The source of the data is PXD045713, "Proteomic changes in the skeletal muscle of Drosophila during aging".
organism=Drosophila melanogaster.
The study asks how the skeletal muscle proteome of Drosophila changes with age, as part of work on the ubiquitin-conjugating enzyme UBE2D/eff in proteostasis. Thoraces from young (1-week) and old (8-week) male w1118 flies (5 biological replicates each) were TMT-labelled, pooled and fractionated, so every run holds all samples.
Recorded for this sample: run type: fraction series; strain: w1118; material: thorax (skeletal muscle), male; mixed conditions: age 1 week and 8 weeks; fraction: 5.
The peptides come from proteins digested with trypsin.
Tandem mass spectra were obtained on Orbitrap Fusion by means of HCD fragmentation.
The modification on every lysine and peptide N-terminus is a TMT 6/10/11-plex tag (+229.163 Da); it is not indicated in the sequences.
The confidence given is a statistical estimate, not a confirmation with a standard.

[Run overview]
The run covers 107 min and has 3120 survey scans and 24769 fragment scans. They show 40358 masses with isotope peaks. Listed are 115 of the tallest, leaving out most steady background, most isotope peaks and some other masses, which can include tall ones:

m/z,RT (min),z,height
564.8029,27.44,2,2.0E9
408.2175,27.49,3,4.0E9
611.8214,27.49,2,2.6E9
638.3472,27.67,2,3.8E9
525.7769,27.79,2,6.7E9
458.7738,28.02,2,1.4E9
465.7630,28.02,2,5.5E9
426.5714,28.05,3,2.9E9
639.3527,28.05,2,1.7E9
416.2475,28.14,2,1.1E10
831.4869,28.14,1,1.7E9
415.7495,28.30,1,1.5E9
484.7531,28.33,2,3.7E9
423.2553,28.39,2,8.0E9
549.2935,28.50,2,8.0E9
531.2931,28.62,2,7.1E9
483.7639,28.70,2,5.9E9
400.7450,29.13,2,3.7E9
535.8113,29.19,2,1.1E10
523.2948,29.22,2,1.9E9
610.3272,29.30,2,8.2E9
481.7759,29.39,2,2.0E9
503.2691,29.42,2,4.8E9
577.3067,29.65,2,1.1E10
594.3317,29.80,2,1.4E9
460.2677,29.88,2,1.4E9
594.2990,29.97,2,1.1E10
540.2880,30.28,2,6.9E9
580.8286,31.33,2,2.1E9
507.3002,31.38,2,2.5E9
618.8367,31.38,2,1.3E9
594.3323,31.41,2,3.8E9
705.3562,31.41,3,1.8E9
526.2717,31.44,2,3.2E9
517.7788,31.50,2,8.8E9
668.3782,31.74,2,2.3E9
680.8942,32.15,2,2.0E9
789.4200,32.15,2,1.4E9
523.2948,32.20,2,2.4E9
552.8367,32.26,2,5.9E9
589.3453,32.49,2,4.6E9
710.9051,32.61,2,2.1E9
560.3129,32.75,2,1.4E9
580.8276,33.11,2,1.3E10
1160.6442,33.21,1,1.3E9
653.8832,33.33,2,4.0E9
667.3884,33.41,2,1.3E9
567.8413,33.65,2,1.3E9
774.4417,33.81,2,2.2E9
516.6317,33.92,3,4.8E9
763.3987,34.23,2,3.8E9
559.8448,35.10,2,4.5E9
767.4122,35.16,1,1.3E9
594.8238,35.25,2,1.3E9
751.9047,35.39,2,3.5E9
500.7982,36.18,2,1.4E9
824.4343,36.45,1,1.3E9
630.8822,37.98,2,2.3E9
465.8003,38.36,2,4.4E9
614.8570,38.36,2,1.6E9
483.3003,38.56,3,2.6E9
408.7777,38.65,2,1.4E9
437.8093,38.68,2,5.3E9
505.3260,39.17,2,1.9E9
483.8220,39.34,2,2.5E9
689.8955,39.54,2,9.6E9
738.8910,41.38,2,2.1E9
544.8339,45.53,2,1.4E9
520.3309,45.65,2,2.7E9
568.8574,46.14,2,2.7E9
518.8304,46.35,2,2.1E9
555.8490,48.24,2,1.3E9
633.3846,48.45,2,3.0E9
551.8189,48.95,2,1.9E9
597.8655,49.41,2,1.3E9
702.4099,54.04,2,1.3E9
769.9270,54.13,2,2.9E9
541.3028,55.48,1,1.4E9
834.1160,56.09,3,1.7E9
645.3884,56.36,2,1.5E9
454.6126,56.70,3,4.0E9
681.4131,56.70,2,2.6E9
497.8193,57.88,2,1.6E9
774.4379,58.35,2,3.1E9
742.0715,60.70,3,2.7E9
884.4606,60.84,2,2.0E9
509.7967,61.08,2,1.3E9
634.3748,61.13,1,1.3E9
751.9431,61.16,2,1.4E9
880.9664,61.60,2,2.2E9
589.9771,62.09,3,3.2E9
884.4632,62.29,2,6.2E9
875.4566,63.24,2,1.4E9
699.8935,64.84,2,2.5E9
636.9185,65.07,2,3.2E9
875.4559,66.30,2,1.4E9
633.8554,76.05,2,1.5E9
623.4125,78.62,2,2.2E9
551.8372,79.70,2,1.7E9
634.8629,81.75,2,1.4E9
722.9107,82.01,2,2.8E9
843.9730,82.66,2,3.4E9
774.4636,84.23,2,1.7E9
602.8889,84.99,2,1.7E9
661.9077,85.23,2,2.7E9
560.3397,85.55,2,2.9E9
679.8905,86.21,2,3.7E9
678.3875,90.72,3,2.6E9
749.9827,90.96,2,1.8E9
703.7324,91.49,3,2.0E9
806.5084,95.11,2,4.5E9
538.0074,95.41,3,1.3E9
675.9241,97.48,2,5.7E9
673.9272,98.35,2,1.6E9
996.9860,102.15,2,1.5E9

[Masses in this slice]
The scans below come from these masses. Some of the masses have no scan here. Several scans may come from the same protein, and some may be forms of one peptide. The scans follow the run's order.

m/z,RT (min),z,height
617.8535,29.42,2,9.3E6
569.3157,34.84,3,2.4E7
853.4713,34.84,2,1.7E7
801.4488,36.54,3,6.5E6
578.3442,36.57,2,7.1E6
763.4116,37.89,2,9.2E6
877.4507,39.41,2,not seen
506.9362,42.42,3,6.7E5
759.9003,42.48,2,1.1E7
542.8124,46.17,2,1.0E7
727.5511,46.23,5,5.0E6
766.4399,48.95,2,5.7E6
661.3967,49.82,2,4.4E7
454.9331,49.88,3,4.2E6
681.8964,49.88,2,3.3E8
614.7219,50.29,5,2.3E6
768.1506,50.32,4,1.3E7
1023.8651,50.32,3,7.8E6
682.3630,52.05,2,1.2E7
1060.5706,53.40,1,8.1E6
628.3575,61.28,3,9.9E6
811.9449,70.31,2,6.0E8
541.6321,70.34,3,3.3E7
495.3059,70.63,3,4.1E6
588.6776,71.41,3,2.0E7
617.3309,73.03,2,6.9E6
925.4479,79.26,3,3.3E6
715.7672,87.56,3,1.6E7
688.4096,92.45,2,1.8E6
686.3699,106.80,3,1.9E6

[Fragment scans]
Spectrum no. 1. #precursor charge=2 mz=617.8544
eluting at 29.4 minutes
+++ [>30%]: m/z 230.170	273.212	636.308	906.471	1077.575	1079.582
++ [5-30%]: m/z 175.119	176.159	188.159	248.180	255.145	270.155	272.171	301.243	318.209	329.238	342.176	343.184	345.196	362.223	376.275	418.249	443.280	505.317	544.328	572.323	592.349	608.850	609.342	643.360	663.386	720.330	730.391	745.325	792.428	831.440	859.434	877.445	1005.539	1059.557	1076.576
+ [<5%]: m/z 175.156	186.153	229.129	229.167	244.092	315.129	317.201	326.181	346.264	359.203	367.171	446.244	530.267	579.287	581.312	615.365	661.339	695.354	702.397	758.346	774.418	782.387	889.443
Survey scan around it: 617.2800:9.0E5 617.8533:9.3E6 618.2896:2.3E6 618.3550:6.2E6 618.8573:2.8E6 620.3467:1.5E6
Ion assignments: [(230.170, "tag ion"), (301.243, "a1"), (315.129, "int(NEA)"), (329.238, "b1"), (376.275, "y1"), (443.280, "b2"), (505.317, "y2"), (544.328, "a3"), (572.323, "b3"), (592.349, "y3"), (608.850, "parent-H2O²⁺"), (609.342, "parent-NH3²⁺"), (615.365, "a4"), (643.360, "b4"), (663.386, "y4"), (702.397, "a5"), (730.391, "b5"), (774.418, "y5-H2O"), (792.428, "y5"), (831.440, "a6"), (859.434, "b6"), (889.443, "y6-NH3"), (906.471, "y6")]
Peptide: VNEASEK (prob. 0.99)

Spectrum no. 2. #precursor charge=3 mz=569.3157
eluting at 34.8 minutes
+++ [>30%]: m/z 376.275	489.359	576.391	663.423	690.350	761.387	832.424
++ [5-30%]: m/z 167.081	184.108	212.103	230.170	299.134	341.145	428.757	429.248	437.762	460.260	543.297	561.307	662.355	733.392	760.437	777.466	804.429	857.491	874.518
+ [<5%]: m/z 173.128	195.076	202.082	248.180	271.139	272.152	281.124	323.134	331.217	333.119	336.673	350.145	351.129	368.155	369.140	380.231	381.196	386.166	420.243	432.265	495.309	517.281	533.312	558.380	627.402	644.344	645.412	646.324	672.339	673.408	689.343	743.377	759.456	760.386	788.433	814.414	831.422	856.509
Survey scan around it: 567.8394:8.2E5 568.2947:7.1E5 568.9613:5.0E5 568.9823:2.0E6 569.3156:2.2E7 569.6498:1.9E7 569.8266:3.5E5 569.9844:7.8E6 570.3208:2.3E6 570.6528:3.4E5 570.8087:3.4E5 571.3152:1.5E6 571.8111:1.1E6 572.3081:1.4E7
Ion assignments: [(184.108, "int(PN-CO)"), (202.082, "int(NS)"), (212.103, "int(PN)"), (230.170, "tag ion"), (281.124, "int(PNS-H2O)"), (299.134, "int(PNS)"), (331.217, "b1"), (376.275, "y1"), (380.231, "y5-H2O²⁺"), (386.166, "int(PNSS)"), (428.757, "y6-H2O²⁺"), (429.248, "y6-NH3²⁺"), (432.265, "a2"), (437.762, "y6²⁺"), (460.260, "b2"), (489.359, "y2"), (533.312, "a3"), (543.297, "b3-H2O"), (558.380, "y3-H2O"), (561.307, "b3"), (576.391, "y3"), (645.412, "y4-H2O"), (662.355, "a4"), (663.423, "y4"), (672.339, "b4-H2O"), (690.350, "b4"), (733.392, "a5"), (743.377, "b5-H2O"), (759.456, "y5-H2O"), (760.437, "y5-NH3"), (761.387, "b5"), (777.466, "y5"), (804.429, "a6"), (814.414, "b6-H2O"), (832.424, "b6"), (856.509, "y6-H2O"), (857.491, "y6-NH3"), (874.518, "y6")]
Peptide: TETEAAPNSSLK (prob. 0.99)

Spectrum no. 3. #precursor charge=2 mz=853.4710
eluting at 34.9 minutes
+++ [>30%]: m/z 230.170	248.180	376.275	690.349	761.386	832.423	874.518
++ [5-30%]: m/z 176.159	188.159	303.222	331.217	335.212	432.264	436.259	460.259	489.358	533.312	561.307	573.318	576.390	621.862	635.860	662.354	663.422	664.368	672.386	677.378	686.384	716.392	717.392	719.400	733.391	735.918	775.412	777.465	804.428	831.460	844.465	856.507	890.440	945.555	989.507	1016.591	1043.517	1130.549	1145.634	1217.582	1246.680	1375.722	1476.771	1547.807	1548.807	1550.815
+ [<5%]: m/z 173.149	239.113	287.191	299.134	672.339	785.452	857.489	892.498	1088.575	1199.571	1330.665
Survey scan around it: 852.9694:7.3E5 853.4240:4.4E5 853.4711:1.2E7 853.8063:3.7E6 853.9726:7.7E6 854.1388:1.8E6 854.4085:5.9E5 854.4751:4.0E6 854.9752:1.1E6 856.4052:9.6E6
The same neutral mass as scan 2, at another charge and at about the same time. Recurring here: that scan's b5, b6, y1, y2, y3, y4, y5 and y6.
Ion assignments: [(230.170, "tag ion"), (299.134, "int(PNS)"), (303.222, "a1"), (331.217, "b1"), (376.275, "y1"), (432.264, "a2"), (460.259, "b2"), (489.358, "y2"), (533.312, "a3"), (561.307, "b3"), (573.318, "y9²⁺"), (576.390, "y3"), (662.354, "a4"), (663.422, "y4"), (672.339, "b4-H2O"), (690.349, "b4"), (733.391, "a5"), (761.386, "b5"), (777.465, "y5"), (804.428, "a6"), (832.423, "b6"), (844.465, "parent-H2O²⁺"), (856.507, "y6-H2O"), (857.489, "y6-NH3"), (874.518, "y6"), (945.555, "y7"), (1016.591, "y8"), (1043.517, "b8"), (1130.549, "b9"), (1145.634, "y9"), (1199.571, "b10-H2O"), (1217.582, "b10"), (1246.680, "y10"), (1330.665, "b11"), (1375.722, "y11")]
Peptide: TETEAAPNSSLK (prob. 0.99)

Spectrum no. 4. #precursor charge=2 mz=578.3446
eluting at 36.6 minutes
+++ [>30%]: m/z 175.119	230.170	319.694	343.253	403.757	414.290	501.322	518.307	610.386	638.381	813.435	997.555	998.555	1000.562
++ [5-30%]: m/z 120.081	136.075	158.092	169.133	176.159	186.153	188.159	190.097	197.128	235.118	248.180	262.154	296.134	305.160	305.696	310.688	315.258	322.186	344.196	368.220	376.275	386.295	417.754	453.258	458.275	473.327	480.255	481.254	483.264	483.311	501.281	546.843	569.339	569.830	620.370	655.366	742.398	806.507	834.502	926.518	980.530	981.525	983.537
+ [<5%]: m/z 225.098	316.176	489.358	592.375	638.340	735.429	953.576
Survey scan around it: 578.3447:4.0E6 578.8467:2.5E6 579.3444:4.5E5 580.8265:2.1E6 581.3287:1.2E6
Ion assignments: [(120.081, "immonium F"), (158.092, "y1-NH3"), (169.133, "int(PV-CO)"), (175.119, "y1"), (197.128, "int(PV)"), (225.098, "int(SH)"), (230.170, "tag ion"), (235.118, "int(HP)"), (296.134, "int(ASH)"), (305.160, "y2-NH3"), (310.688, "b4-H2O²⁺"), (315.258, "a1"), (319.694, "b4²⁺"), (322.186, "y2"), (343.253, "b1"), (344.196, "int(PVF)"), (368.220, "b5²⁺"), (386.295, "a2"), (414.290, "b2"), (417.754, "b6²⁺"), (473.327, "a3"), (481.254, "int(HPVF)"), (483.311, "b3-H2O"), (501.281, "y4-NH3"), (501.322, "b3"), (518.307, "y4"), (569.339, "parent-H2O²⁺"), (569.830, "parent-NH3²⁺"), (610.386, "a4"), (620.370, "b4-H2O"), (638.340, "y5-NH3"), (638.381, "b4"), (655.366, "y5"), (735.429, "b5"), (742.398, "y6"), (806.507, "a6"), (813.435, "y7"), (834.502, "b6")]
Peptide: LASHPVFR (prob. 0.99)

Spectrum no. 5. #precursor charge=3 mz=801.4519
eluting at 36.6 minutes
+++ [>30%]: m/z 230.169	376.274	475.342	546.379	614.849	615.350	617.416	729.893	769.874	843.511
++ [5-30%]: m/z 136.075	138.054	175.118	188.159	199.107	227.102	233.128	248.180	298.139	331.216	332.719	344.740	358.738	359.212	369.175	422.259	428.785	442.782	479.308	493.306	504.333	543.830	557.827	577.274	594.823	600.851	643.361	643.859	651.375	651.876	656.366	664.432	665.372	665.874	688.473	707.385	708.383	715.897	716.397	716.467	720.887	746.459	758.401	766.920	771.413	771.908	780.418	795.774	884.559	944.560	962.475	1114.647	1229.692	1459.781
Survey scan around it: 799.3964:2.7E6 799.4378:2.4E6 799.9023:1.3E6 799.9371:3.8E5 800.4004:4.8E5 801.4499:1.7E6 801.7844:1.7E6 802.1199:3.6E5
Ion assignments: [(199.107, "int(TP)"), (227.102, "int(PE)"), (230.169, "tag ion"), (298.139, "int(PEA)"), (331.216, "a1"), (358.738, "b2²⁺"), (359.212, "b1"), (369.175, "int(PEAA)"), (376.274, "y1"), (422.259, "y6²⁺"), (442.782, "b4²⁺"), (475.342, "y2"), (493.306, "b5²⁺"), (546.379, "y3"), (557.827, "b6²⁺"), (614.849, "b7²⁺"), (615.350, "b7²⁺+i"), (617.416, "y4"), (656.366, "b8-H2O²⁺"), (665.372, "b8²⁺"), (665.874, "b8²⁺+i"), (688.473, "a2"), (716.467, "b2"), (720.887, "b9-H2O²⁺"), (729.893, "b9²⁺"), (746.459, "y5"), (771.413, "b10-H2O²⁺"), (771.908, "b10-NH3²⁺"), (780.418, "b10²⁺"), (795.774, "parent-NH3³⁺"), (843.511, "y6"), (884.559, "b4"), (944.560, "y7"), (1114.647, "b6")]
Peptide: EKPATENTETPEAAVK (prob. 0.99)

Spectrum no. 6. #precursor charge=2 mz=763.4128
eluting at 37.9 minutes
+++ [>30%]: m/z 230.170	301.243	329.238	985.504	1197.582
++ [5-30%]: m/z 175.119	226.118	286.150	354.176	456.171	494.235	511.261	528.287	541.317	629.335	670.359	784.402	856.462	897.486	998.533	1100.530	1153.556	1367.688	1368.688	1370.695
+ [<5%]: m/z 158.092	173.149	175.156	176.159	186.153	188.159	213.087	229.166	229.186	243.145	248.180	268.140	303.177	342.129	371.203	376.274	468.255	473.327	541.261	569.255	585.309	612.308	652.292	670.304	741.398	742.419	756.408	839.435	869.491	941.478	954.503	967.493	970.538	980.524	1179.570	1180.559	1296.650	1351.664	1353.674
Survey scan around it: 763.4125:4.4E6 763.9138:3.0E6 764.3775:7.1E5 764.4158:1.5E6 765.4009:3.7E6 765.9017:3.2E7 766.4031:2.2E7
Ion assignments: [(158.092, "y1-NH3"), (175.119, "y1"), (213.087, "int(PD)"), (226.118, "int(PQ)"), (230.170, "tag ion"), (286.150, "y2-NH3"), (301.243, "a1"), (303.177, "y2"), (329.238, "b1"), (342.129, "int(PDE)"), (354.176, "int(PQQ)"), (456.171, "int(PDEN)"), (511.261, "y4-NH3"), (528.287, "y4"), (541.317, "b3"), (569.255, "int(PDENL)"), (612.308, "y5-NH3"), (629.335, "y5"), (670.304, "int(PDENLT)"), (670.359, "b4"), (742.419, "y6"), (756.408, "a5"), (784.402, "b5"), (839.435, "y7-NH3"), (856.462, "y7"), (869.491, "a6"), (897.486, "b6"), (967.493, "y8-H2O"), (970.538, "a7"), (980.524, "b7-H2O"), (985.504, "y8"), (998.533, "b7"), (1100.530, "y9"), (1179.570, "y10-H2O"), (1180.559, "y10-NH3"), (1197.582, "y10")]
Peptide: VPDENLTPQQR (prob. 0.99)

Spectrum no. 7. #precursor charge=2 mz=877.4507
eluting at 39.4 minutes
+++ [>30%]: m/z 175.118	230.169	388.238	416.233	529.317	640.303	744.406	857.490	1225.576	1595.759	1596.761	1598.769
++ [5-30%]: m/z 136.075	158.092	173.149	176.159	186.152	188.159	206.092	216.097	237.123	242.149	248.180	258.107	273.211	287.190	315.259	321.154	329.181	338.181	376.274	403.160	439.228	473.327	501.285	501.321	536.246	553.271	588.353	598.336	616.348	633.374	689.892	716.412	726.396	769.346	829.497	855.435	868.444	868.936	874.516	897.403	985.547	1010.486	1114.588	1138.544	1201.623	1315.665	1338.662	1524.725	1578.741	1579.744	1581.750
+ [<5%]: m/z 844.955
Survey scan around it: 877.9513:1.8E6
Ion assignments: [(136.075, "immonium Y"), (158.092, "y1-NH3"), (175.118, "y1"), (216.097, "int(SQ)"), (230.169, "tag ion"), (242.149, "int(QI)"), (258.107, "int(QE)"), (287.190, "b1"), (321.154, "y2-NH3"), (329.181, "int(LSQ)"), (338.181, "y2"), (388.238, "a2"), (416.233, "b2"), (439.228, "y3"), (501.321, "a3"), (529.317, "b3"), (536.246, "y4-NH3"), (553.271, "y4"), (588.353, "a4"), (598.336, "b4-H2O"), (616.348, "b4"), (640.303, "y5"), (716.412, "a5"), (726.396, "b5-H2O"), (744.406, "b5"), (769.346, "y6"), (829.497, "a6"), (857.490, "b6"), (868.444, "parent-H2O²⁺"), (868.936, "parent-NH3²⁺"), (897.403, "y7"), (985.547, "b7"), (1010.486, "y8"), (1114.588, "b8"), (1138.544, "y9"), (1201.623, "b9"), (1225.576, "y10"), (1315.665, "b10"), (1338.662, "y11")]
Peptide: GELSQIQESNTYR (prob. 0.99)

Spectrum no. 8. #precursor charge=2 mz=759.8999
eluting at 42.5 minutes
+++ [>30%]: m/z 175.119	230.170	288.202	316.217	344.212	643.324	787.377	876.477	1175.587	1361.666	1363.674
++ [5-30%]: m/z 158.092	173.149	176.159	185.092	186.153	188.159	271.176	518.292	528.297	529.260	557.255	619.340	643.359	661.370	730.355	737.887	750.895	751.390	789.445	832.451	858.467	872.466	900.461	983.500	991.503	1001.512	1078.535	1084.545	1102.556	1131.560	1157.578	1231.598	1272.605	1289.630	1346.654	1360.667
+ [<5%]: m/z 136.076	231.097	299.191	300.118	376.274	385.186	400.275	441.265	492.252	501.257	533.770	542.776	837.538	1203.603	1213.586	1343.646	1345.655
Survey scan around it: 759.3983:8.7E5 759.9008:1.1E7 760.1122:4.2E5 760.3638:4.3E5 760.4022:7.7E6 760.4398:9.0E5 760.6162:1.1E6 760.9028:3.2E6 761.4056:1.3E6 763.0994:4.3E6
Ion assignments: [(158.092, "y1-NH3"), (175.119, "y1"), (185.092, "int(PS)"), (230.170, "tag ion"), (231.097, "int(TE)"), (271.176, "y2-NH3"), (288.202, "y2"), (300.118, "int(PSD)"), (316.217, "a1"), (344.212, "b1"), (441.265, "b2"), (518.292, "y4"), (528.297, "b3"), (557.255, "int(PSDSGL)"), (619.340, "y5"), (643.324, "b4"), (730.355, "b5"), (750.895, "parent-H2O²⁺"), (751.390, "parent-NH3²⁺"), (787.377, "b6"), (789.445, "y7"), (858.467, "y8-H2O"), (872.466, "a7"), (876.477, "y8"), (900.461, "b7"), (983.500, "b8-H2O"), (991.503, "y9"), (1001.512, "b8"), (1078.535, "y10"), (1084.545, "b9-H2O"), (1102.556, "b9"), (1157.578, "y11-H2O"), (1175.587, "y11"), (1203.603, "a10"), (1213.586, "b10-H2O"), (1231.598, "b10")]
Peptide: NPSDSGLTTELR (prob. 0.99)

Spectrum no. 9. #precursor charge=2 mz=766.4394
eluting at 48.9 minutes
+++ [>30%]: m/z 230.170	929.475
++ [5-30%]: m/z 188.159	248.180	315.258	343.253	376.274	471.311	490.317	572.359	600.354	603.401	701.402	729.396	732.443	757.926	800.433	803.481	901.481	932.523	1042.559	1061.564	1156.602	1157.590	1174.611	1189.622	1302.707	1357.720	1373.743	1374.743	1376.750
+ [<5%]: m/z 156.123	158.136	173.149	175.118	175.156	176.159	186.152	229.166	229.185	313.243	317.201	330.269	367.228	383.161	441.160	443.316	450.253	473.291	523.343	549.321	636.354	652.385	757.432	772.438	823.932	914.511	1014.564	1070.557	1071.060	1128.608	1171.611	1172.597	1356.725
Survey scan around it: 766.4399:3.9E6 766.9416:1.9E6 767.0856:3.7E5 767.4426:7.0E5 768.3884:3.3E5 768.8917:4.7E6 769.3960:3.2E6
Ion assignments: [(230.170, "tag ion"), (315.258, "a1"), (343.253, "b1"), (376.274, "y1"), (443.316, "a2"), (471.311, "b2"), (473.291, "y2-NH3"), (490.317, "y2"), (572.359, "a3"), (600.354, "b3"), (603.401, "y3"), (701.402, "a4"), (729.396, "b4"), (732.443, "y4"), (757.432, "parent-H2O²⁺"), (757.926, "parent-NH3²⁺"), (772.438, "a5"), (800.433, "b5"), (803.481, "y5"), (901.481, "a6"), (914.511, "y6-H2O"), (929.475, "b6"), (932.523, "y6"), (1014.564, "a7"), (1042.559, "b7"), (1061.564, "y7"), (1128.608, "a8"), (1156.602, "b8"), (1171.611, "y8-H2O"), (1172.597, "y8-NH3"), (1189.622, "y8")]
Peptide: LQEEAELNK (prob. 0.99)

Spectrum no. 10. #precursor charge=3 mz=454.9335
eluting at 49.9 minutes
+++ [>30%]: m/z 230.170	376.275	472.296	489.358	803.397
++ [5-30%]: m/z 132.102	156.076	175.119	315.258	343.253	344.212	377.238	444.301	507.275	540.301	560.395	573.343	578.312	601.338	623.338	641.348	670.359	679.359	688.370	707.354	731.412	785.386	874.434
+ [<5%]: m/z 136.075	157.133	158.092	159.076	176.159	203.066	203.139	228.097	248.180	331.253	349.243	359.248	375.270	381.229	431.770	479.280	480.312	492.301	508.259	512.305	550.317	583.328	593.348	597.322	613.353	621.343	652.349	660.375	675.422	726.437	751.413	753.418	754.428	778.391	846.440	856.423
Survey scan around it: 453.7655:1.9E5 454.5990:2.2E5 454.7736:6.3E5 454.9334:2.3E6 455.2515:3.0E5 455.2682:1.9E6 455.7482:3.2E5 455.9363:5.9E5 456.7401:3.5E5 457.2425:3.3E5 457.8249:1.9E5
Ion assignments: [(203.066, "int(SD)"), (230.170, "tag ion"), (315.258, "a1"), (343.253, "b1"), (359.248, "y1-NH3"), (376.275, "y1"), (444.301, "a2"), (472.296, "b2"), (489.358, "y2"), (560.395, "y3"), (573.343, "a3"), (583.328, "b3-H2O"), (601.338, "b3"), (660.375, "a4"), (670.359, "b4-H2O"), (675.422, "y4"), (688.370, "b4"), (785.386, "b5-H2O"), (803.397, "b5"), (846.440, "a6"), (856.423, "b6-H2O"), (874.434, "b6")]
Peptide: LEESDALK (prob. 0.98)

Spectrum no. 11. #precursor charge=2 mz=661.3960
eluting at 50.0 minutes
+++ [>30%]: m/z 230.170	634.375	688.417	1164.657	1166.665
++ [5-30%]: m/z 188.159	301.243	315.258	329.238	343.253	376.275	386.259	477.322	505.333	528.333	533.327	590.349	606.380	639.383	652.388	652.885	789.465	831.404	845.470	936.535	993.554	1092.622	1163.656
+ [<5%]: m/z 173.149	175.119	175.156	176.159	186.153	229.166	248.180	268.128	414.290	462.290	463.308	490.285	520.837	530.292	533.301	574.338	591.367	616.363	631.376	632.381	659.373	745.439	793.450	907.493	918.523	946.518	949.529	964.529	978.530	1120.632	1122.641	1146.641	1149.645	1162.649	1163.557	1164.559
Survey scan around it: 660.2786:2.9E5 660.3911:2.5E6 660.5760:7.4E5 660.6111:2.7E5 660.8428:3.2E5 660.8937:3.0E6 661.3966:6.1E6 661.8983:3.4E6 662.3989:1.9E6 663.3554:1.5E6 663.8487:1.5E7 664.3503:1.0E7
Ion assignments: [(230.170, "tag ion"), (301.243, "a1"), (329.238, "b1"), (376.275, "y1"), (386.259, "b2"), (477.322, "y2"), (505.333, "a3"), (533.327, "b3"), (574.338, "y3-NH3"), (591.367, "y3"), (606.380, "a4"), (616.363, "b4-H2O"), (634.375, "b4"), (652.388, "parent-H2O²⁺"), (652.885, "parent-NH3²⁺"), (688.417, "y4"), (789.465, "y5"), (845.470, "b6"), (918.523, "y6-H2O"), (936.535, "y6"), (946.518, "b7"), (993.554, "y7")]
Peptide: VGFTPNTK (prob. 0.99)

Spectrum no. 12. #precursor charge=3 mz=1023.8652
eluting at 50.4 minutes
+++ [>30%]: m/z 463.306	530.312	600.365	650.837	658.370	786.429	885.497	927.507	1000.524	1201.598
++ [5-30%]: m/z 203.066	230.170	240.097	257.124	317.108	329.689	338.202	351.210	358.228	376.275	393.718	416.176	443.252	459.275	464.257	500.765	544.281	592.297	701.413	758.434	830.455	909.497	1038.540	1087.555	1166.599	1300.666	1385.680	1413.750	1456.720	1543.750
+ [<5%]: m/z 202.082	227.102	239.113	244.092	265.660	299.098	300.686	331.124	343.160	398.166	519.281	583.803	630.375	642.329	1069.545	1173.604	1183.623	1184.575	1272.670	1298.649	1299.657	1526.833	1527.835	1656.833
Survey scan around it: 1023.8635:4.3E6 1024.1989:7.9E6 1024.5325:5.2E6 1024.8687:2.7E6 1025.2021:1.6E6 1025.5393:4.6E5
Ion assignments: [(202.082, "int(SN)"), (203.066, "int(DS)"), (227.102, "int(PE)"), (230.170, "tag ion"), (239.113, "int(TH)"), (244.092, "int(DQ)"), (257.124, "int(QQ)"), (299.098, "int(DSN-H2O)"), (300.686, "y3²⁺"), (317.108, "int(DSN)"), (331.124, "int(SDQ)"), (343.160, "int(QVD)"), (351.210, "y4²⁺"), (358.228, "b1"), (376.275, "y1"), (416.176, "int(VDSN)"), (459.275, "b2"), (463.306, "y2"), (464.257, "y6²⁺"), (519.281, "y7-H2O²⁺"), (530.312, "b3"), (583.803, "y8-NH3²⁺"), (600.365, "y3"), (630.375, "a4"), (658.370, "b4"), (701.413, "y4"), (758.434, "a5"), (786.429, "b5"), (830.455, "y5"), (885.497, "b6"), (909.497, "y6-H2O"), (927.507, "y6"), (1000.524, "b7"), (1038.540, "y7-NH3"), (1069.545, "b8-H2O"), (1087.555, "b8"), (1166.599, "y8-NH3"), (1173.604, "a9"), (1183.623, "y8"), (1184.575, "b9-NH3"), (1201.598, "b9"), (1272.670, "a10"), (1298.649, "y9"), (1299.657, "y9+i"), (1300.666, "b10"), (1385.680, "y10"), (1413.750, "b11"), (1456.720, "y11"), (1526.833, "b12"), (1527.835, "b12+i"), (1543.750, "y12"), (1656.833, "y13")]
Peptide: QTAQQVDSNVILSASDQQPETHSK (prob. 0.99)

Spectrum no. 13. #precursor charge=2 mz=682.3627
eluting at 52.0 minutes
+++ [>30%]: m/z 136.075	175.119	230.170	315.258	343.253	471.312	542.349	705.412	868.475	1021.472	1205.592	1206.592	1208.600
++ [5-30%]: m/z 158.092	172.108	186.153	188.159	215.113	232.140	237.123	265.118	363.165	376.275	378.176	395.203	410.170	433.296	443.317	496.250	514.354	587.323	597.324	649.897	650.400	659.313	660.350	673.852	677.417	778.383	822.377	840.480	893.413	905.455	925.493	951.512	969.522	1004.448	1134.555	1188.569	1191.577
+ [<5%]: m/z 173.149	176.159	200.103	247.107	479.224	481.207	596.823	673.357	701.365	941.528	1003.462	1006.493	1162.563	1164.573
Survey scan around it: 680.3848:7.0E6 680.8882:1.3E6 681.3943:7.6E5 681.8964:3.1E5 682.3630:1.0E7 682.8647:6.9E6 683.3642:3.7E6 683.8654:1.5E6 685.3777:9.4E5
Ion assignments: [(136.075, "immonium Y"), (158.092, "y1-NH3"), (172.108, "int(QA-CO)"), (175.119, "y1"), (200.103, "int(QA)"), (215.113, "y2-NH3"), (230.170, "tag ion"), (232.140, "y2"), (237.123, "int(YT-CO)"), (247.107, "int(YT-H2O)"), (265.118, "int(YT)"), (315.258, "a1"), (343.253, "b1"), (363.165, "int(QAY)"), (378.176, "y3-NH3"), (395.203, "y3"), (443.317, "a2"), (471.312, "b2"), (479.224, "y4-NH3"), (496.250, "y4"), (514.354, "a3"), (542.349, "b3"), (659.313, "y5"), (673.357, "parent-H2O²⁺"), (673.852, "parent-NH3²⁺"), (677.417, "a4"), (705.412, "b4"), (822.377, "y6"), (840.480, "a5"), (868.475, "b5"), (893.413, "y7"), (941.528, "a6"), (951.512, "b6-H2O"), (969.522, "b6"), (1003.462, "y8-H2O"), (1004.448, "y8-NH3"), (1021.472, "y8")]
Peptide: LQAYYTYGR (prob. 0.99)
Likely co-fragmented peptide: ELDNFGVGER [z=2] - b3 587.323, b4 701.365, y7 778.383, b6 905.455, y9 1006.493

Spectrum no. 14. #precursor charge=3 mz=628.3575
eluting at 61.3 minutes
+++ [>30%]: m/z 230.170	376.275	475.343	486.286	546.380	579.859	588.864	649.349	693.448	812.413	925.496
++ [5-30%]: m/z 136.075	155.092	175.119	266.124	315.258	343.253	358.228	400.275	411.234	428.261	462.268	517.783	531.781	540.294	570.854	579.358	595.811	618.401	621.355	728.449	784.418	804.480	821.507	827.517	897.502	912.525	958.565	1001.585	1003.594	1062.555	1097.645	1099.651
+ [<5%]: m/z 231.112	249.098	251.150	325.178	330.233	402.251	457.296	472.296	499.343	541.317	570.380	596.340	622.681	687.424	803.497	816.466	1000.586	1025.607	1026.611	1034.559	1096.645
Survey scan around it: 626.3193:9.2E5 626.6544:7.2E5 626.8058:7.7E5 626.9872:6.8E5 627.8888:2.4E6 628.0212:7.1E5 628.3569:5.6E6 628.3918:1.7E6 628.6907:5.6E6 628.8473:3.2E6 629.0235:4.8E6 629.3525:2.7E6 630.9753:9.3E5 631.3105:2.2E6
Ion assignments: [(136.075, "immonium Y"), (230.170, "tag ion"), (251.150, "int(LH)"), (266.124, "int(HQ)"), (330.233, "a1"), (358.228, "b1"), (376.275, "y1"), (475.343, "y2"), (486.286, "b2"), (531.781, "b6²⁺"), (546.380, "y3"), (595.811, "b7²⁺"), (621.355, "a3"), (622.681, "parent-NH3³⁺"), (649.349, "b3"), (693.448, "y4"), (784.418, "a4"), (804.480, "y5-NH3"), (812.413, "b4"), (821.507, "y5"), (897.502, "a5"), (925.496, "b5"), (958.565, "y6"), (1034.559, "a6"), (1062.555, "b6")]
Peptide: QQYYLHQFAVK (prob. 0.99)

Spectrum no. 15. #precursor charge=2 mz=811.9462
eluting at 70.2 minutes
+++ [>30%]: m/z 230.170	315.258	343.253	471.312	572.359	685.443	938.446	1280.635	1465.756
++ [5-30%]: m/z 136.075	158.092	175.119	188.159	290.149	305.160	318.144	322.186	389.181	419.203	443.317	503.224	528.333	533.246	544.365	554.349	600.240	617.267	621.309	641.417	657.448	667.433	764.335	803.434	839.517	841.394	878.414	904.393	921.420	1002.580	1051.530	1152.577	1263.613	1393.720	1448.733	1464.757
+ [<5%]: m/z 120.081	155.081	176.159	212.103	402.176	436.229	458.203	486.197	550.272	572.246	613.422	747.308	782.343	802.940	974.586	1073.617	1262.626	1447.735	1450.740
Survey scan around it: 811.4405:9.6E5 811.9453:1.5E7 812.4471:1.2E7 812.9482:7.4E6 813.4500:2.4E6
Ion assignments: [(120.081, "immonium F"), (136.075, "immonium Y"), (155.081, "int(PG)"), (158.092, "y1-NH3"), (175.119, "y1"), (230.170, "tag ion"), (305.160, "y2-NH3"), (315.258, "a1"), (318.144, "int(PGY)"), (322.186, "y2"), (343.253, "b1"), (389.181, "int(PGYA)"), (419.203, "y3-NH3"), (436.229, "y3"), (443.317, "a2"), (471.312, "b2"), (503.224, "int(PGYAN)"), (533.246, "y4-NH3"), (544.365, "a3"), (550.272, "y4"), (554.349, "b3-H2O"), (572.359, "b3"), (617.267, "int(PGYANN)"), (621.309, "y5"), (657.448, "a4"), (667.433, "b4-H2O"), (685.443, "b4"), (802.940, "parent-H2O²⁺"), (803.434, "parent-NH3²⁺"), (839.517, "b6"), (841.394, "y7"), (921.420, "y8-NH3"), (938.446, "y8"), (974.586, "a7"), (1002.580, "b7"), (1051.530, "y9"), (1073.617, "b8"), (1152.577, "y10"), (1262.626, "y11-H2O"), (1263.613, "y11-NH3"), (1280.635, "y11")]
Peptide: IQTIPGYANNFR (prob. 0.99)

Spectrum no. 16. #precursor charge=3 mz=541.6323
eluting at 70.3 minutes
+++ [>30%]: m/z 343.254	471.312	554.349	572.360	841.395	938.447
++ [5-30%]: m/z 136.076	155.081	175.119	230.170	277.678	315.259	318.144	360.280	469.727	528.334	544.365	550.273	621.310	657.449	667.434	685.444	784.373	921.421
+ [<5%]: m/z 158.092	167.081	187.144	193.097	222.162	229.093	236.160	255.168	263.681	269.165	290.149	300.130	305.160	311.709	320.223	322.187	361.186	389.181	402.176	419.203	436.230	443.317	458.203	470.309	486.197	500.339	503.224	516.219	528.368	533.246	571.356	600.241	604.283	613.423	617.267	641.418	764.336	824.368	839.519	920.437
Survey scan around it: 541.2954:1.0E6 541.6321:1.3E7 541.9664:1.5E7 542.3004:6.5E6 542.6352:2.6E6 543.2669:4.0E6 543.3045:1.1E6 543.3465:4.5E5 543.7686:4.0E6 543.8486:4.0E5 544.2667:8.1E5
Same neutral mass as scan 15, in a different charge state and at about the same time. The peaks in common include scan 15's b6, y1, y2, y3, y4, y5, y7 and y8.
Ion assignments: [(136.076, "immonium Y"), (155.081, "int(PG)"), (158.092, "y1-NH3"), (175.119, "y1"), (229.093, "int(NN)"), (230.170, "tag ion"), (300.130, "int(ANN)"), (305.160, "y2-NH3"), (315.259, "a1"), (318.144, "int(PGY)"), (322.187, "y2"), (343.254, "b1"), (389.181, "int(PGYA)"), (419.203, "y3-NH3"), (436.230, "y3"), (443.317, "a2"), (469.727, "y8²⁺"), (471.312, "b2"), (503.224, "int(PGYAN)"), (533.246, "y4-NH3"), (544.365, "a3"), (550.273, "y4"), (554.349, "b3-H2O"), (572.360, "b3"), (604.283, "y5-NH3"), (617.267, "int(PGYANN)"), (621.310, "y5"), (657.449, "a4"), (667.434, "b4-H2O"), (685.444, "b4"), (784.373, "y6"), (824.368, "y7-NH3"), (839.519, "b6"), (841.395, "y7"), (921.421, "y8-NH3"), (938.447, "y8")]
Peptide: IQTIPGYANNFR (prob. 0.99)

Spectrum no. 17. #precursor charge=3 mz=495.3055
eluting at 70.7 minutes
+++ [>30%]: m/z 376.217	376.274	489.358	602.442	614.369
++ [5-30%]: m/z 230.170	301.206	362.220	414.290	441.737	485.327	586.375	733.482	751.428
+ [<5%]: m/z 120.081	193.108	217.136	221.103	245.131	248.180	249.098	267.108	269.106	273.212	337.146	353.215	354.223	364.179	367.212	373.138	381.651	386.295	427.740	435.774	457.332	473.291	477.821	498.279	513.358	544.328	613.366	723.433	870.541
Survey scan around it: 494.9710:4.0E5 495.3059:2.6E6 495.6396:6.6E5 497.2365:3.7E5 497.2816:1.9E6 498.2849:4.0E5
Ion assignments: [(217.136, "int(ML-CO)"), (230.170, "tag ion"), (245.131, "int(ML)"), (249.098, "int(EH-H2O)"), (267.108, "int(EH)"), (269.106, "int(HM)"), (273.212, "a1"), (301.206, "b1"), (367.212, "b5-H2O²⁺"), (376.217, "b5²⁺"), (376.274, "y1"), (386.295, "a2"), (414.290, "b2"), (435.774, "y5²⁺"), (441.737, "b6²⁺"), (457.332, "a3"), (485.327, "b3"), (489.358, "y2"), (498.279, "b7²⁺"), (586.375, "a4"), (602.442, "y3"), (614.369, "b4"), (723.433, "a5"), (733.482, "y4"), (751.428, "b5"), (870.541, "y5")]
Peptide: ALAEHMLLK (prob. 0.99)

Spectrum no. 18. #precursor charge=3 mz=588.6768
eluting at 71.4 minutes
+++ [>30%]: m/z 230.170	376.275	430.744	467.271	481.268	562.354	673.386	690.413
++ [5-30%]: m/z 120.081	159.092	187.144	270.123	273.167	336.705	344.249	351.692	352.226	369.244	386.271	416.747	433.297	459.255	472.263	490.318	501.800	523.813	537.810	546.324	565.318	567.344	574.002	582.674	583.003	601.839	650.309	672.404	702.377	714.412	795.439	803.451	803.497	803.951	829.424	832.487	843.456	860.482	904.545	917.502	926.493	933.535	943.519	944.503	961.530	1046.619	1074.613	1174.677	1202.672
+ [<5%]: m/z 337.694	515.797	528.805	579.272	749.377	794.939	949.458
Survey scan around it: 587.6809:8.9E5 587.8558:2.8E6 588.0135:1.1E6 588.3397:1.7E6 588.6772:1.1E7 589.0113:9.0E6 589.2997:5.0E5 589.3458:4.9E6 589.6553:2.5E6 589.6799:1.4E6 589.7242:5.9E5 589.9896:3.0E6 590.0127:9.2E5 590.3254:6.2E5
Ion assignments: [(120.081, "immonium F"), (159.092, "immonium W"), (230.170, "tag ion"), (273.167, "y2-NH3²⁺"), (376.275, "y1"), (386.271, "b1"), (430.744, "b5²⁺"), (472.263, "b6-H2O²⁺"), (481.268, "b6²⁺"), (528.805, "b7-H2O²⁺"), (537.810, "b7²⁺"), (562.354, "y2"), (567.344, "b3-NH3"), (582.674, "parent-H2O³⁺"), (583.003, "parent-NH3³⁺"), (601.839, "b8²⁺"), (672.404, "y3-H2O"), (673.386, "y3-NH3"), (690.413, "y3"), (714.412, "b4-NH3"), (803.497, "y4"), (832.487, "a5"), (843.456, "b5-NH3"), (860.482, "b5"), (904.545, "y5"), (933.535, "a6"), (943.519, "b6-H2O"), (944.503, "b6-NH3"), (961.530, "b6"), (1046.619, "a7"), (1074.613, "b7"), (1174.677, "a8"), (1202.672, "b8")]
Peptide: RPTFETLQWK (prob. 0.99)

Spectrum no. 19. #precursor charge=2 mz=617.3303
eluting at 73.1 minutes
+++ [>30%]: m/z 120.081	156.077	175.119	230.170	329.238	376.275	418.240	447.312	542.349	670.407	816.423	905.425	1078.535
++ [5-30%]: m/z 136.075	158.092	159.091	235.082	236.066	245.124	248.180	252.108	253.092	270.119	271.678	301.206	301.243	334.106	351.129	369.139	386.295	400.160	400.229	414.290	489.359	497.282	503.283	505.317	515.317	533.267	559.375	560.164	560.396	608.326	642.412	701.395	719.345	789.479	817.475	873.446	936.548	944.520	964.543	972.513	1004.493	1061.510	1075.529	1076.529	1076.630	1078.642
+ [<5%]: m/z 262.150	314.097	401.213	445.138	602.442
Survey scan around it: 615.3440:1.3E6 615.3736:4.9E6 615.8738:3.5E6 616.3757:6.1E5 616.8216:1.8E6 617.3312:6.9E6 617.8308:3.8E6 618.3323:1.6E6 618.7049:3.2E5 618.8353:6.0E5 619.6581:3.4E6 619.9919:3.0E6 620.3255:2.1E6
Ion assignments: [(158.092, "y1-NH3"), (159.091, "immonium W"), (175.119, "y1"), (230.170, "tag ion"), (245.124, "y2-NH3"), (262.150, "y2"), (301.243, "a1"), (329.238, "b1"), (400.229, "y4-H2O"), (401.213, "y4-NH3"), (418.240, "y4"), (515.317, "b2"), (533.267, "y5"), (608.326, "parent-H2O²⁺"), (701.395, "b3"), (719.345, "y6"), (816.423, "b4"), (873.446, "b5"), (905.425, "y7"), (944.520, "a6"), (972.513, "b6")]
Peptide: VWWDGVSR (prob. 0.99)

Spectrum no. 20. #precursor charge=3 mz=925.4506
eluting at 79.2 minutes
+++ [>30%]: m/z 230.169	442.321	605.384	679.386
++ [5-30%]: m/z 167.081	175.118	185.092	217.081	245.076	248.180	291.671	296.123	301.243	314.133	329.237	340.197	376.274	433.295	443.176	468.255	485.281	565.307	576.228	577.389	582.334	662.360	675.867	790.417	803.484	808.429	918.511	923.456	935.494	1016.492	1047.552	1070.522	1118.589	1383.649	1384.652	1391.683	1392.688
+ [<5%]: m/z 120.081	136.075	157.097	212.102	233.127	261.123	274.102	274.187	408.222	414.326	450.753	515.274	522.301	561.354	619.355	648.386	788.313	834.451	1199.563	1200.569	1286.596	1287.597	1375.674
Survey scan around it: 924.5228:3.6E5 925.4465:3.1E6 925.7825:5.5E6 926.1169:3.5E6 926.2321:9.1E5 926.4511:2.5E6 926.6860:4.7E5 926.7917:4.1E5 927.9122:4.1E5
Ion assignments: [(120.081, "immonium F"), (136.075, "immonium Y"), (157.097, "int(PS-CO)"), (167.081, "int(PS-H2O)"), (175.118, "y1"), (185.092, "int(PS)"), (212.102, "int(PN)"), (217.081, "int(TD)"), (230.169, "tag ion"), (233.127, "int(YP-CO)"), (245.076, "int(DE)"), (261.123, "int(YP)"), (274.102, "int(TGD)"), (274.187, "y2"), (291.671, "y5²⁺"), (296.123, "int(PTD-H2O)"), (301.243, "a1"), (314.133, "int(PTD)"), (329.237, "b1"), (340.197, "y6²⁺"), (408.222, "int(PPNV)"), (414.326, "a2"), (442.321, "b2"), (443.176, "int(PTDE)"), (468.255, "y4-NH3"), (485.281, "y4"), (565.307, "y5-NH3"), (576.228, "int(PSEFD)"), (577.389, "a3"), (582.334, "y5"), (605.384, "b3"), (662.360, "y6-NH3"), (679.386, "y6"), (790.417, "y7-H2O"), (803.484, "b5"), (808.429, "y7"), (918.511, "b6"), (923.456, "y8"), (1047.552, "b7"), (1070.522, "y9"), (1118.589, "b8"), (1199.563, "y10"), (1200.569, "y10+i"), (1286.596, "y11"), (1287.597, "y11+i"), (1383.649, "y12"), (1384.652, "y12+i"), (1391.683, "b11"), (1392.688, "b11+i")]
Peptide: VLYPTDEATGDPSEFDEPPPNVR (prob. 0.99)

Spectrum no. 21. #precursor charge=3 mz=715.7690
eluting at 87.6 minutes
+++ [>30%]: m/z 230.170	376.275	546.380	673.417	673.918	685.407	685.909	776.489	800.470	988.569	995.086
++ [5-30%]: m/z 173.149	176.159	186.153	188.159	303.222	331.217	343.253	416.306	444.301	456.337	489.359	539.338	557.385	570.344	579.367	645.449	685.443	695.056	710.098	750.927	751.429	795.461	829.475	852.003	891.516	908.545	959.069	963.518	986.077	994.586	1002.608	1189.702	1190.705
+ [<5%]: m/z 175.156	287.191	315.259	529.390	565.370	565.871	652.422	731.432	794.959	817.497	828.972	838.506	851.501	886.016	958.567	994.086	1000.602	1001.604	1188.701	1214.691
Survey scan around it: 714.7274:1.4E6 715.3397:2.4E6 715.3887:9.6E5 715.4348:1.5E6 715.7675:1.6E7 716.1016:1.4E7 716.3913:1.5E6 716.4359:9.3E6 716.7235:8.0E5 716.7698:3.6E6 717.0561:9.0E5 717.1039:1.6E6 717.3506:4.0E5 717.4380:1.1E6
Ion assignments: [(230.170, "tag ion"), (303.222, "a1"), (331.217, "b1"), (376.275, "y1"), (416.306, "a2"), (444.301, "b2"), (489.359, "y2"), (529.390, "a3"), (546.380, "y3"), (557.385, "b3"), (570.344, "int(DKP)"), (579.367, "b6²⁺"), (645.449, "y4"), (673.417, "y8²⁺"), (673.918, "y8²⁺+i"), (685.407, "b8²⁺"), (685.443, "b4"), (685.909, "b8²⁺+i"), (710.098, "parent-NH3³⁺"), (750.927, "b9²⁺"), (751.429, "b9²⁺+i"), (776.489, "y5"), (794.959, "y10²⁺"), (795.461, "y10²⁺+i"), (800.470, "b5"), (828.972, "b11²⁺"), (851.501, "y11²⁺"), (891.516, "y6"), (988.569, "y7")]
Peptide: TLLQDKPDMVGLK (prob. 0.99)

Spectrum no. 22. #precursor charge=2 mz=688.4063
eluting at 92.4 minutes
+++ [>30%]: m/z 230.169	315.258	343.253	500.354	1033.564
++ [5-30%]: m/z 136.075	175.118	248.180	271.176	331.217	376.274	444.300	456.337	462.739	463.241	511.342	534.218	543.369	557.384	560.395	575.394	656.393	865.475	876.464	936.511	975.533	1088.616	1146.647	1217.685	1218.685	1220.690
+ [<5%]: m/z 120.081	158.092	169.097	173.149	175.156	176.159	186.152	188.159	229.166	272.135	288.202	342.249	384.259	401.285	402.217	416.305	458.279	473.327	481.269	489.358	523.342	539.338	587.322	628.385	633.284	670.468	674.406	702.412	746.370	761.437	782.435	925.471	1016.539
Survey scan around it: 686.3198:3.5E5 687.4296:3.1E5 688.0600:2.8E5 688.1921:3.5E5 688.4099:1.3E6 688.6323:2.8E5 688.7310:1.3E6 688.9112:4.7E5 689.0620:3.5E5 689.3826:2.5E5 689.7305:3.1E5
Ion assignments: [(136.075, "immonium Y"), (158.092, "y1-NH3"), (169.097, "int(PA)"), (175.118, "y1"), (230.169, "tag ion"), (271.176, "y2-NH3"), (288.202, "y2"), (315.258, "a1"), (343.253, "b1"), (384.259, "y3-NH3"), (401.285, "y3"), (500.354, "y4"), (511.342, "b3"), (534.218, "int(PAYSD)"), (633.284, "int(PAYSDV)"), (656.393, "b4-H2O"), (674.406, "b4"), (702.412, "y6"), (761.437, "b5"), (865.475, "y7"), (876.464, "b6"), (936.511, "y8"), (975.533, "b7"), (1016.539, "y9-NH3"), (1033.564, "y9"), (1088.616, "b8")]
Peptide: LPAYSDVLLR (prob. 0.99)

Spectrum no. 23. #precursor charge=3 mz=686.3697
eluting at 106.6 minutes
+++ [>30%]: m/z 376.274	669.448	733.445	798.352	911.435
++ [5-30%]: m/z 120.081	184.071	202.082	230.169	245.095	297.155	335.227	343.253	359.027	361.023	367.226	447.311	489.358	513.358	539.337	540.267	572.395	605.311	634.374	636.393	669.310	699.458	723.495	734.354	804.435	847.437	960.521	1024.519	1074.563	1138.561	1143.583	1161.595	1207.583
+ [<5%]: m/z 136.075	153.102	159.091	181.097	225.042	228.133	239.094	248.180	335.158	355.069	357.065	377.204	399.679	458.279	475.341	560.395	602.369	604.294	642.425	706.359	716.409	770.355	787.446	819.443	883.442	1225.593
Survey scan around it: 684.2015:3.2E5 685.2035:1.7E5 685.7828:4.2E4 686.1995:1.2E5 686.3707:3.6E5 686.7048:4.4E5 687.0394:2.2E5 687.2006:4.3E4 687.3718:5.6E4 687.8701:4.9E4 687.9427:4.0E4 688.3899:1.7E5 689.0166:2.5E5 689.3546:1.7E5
Ion assignments: [(136.075, "immonium Y"), (184.071, "int(NS-H2O)"), (202.082, "int(NS)"), (228.133, "int(LN)"), (230.169, "tag ion"), (245.095, "int(PM[+15.9949])"), (335.227, "y4-CH4SO²⁺"), (367.226, "y4²⁺"), (376.274, "y1"), (377.204, "b1"), (489.358, "y2"), (540.267, "b2"), (572.395, "y3-CH4SO"), (605.311, "b3-CH4SO"), (636.393, "y3"), (669.310, "b3"), (669.448, "y4-CH4SO"), (733.445, "y4"), (734.354, "b4-CH4SO"), (770.355, "a4"), (798.352, "b4"), (847.437, "b5-CH4SO"), (883.442, "a5"), (911.435, "b5"), (960.521, "b6-CH4SO"), (1024.519, "b6"), (1074.563, "b7-CH4SO"), (1138.561, "b7"), (1161.595, "b8-CH4SO"), (1207.583, "b8-H2O"), (1225.593, "b8")]
Peptide: M[+15.9949]YEELLNSVPM[+15.9949]LK (prob. 0.99)

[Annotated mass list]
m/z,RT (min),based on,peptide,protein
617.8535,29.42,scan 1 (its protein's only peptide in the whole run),VNEASEK,Prip (rests on one peptide)
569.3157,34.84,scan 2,TETEAAPNSSLK,CG5065
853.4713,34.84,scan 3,TETEAAPNSSLK,CG5065
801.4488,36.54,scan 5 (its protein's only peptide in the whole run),EKPATENTETPEAAVK,AT18503p (Q6NN82) (rests on one peptide)
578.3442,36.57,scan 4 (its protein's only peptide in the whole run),LASHPVFR,Snx6 (rests on one peptide)
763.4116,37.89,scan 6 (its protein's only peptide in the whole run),VPDENLTPQQR,lgs (rests on one peptide)
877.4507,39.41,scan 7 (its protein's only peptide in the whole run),GELSQIQESNTYR,type I protein arginine methyltransferase (C0MJ37) (rests on one peptide)
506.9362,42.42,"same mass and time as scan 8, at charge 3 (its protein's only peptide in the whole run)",NPSDSGLTTELR,spin (rests on one peptide)
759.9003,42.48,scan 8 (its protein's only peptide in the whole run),NPSDSGLTTELR,spin (rests on one peptide)
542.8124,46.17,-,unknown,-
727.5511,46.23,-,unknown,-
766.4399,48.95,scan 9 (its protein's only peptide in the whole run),LQEEAELNK,Tango1 (rests on one peptide)
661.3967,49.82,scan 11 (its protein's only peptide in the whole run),VGFTPNTK,Uqcc1 (rests on one peptide)
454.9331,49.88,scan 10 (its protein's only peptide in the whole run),LEESDALK,Mitochondrial import inner membrane translocase subunit TIM44 (H5V8E8) (rests on one peptide)
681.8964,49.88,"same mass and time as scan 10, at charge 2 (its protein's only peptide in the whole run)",LEESDALK,Mitochondrial import inner membrane translocase subunit TIM44 (H5V8E8) (rests on one peptide)
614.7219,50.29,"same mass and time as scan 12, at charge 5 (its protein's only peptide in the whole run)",QTAQQVDSNVILSASDQQPETHSK,FI16623p1 (Q9W2M9) (rests on one peptide)
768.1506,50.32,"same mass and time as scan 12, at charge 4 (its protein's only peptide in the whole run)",QTAQQVDSNVILSASDQQPETHSK,FI16623p1 (Q9W2M9) (rests on one peptide)
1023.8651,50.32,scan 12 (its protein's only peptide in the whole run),QTAQQVDSNVILSASDQQPETHSK,FI16623p1 (Q9W2M9) (rests on one peptide)
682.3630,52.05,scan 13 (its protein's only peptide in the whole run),LQAYYTYGR,Abcd3 (rests on one peptide)
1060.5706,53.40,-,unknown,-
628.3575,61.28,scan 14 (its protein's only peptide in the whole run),QQYYLHQFAVK,Mal-A6 (rests on one peptide)
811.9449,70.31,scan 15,IQTIPGYANNFR,Mpcp2
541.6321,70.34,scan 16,IQTIPGYANNFR,Mpcp2
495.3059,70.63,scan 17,ALAEHMLLK,CG5065
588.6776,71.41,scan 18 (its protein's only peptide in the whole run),RPTFETLQWK,Src42A (rests on one peptide)
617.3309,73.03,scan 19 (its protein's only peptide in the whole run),VWWDGVSR,Hml (rests on one peptide)
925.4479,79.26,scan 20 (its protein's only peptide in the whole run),VLYPTDEATGDPSEFDEPPPNVR,unmet (rests on one peptide)
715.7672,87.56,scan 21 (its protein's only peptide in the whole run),TLLQDKPDMVGLK,MagR (rests on one peptide)
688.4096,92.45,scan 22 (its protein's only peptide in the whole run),LPAYSDVLLR,Bruce (rests on one peptide)
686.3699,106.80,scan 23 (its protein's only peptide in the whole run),M[+15.9949]YEELLNSVPM[+15.9949]LK,Pka-R2 (rests on one peptide)

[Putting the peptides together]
- Scans 2, 3 and 17: 2 peptides of Putative fatty acyl-CoA reductase CG5065 (CG5065, A1ZAI5). These scans cover residues 9-20 and 324-332 of its 625 residues.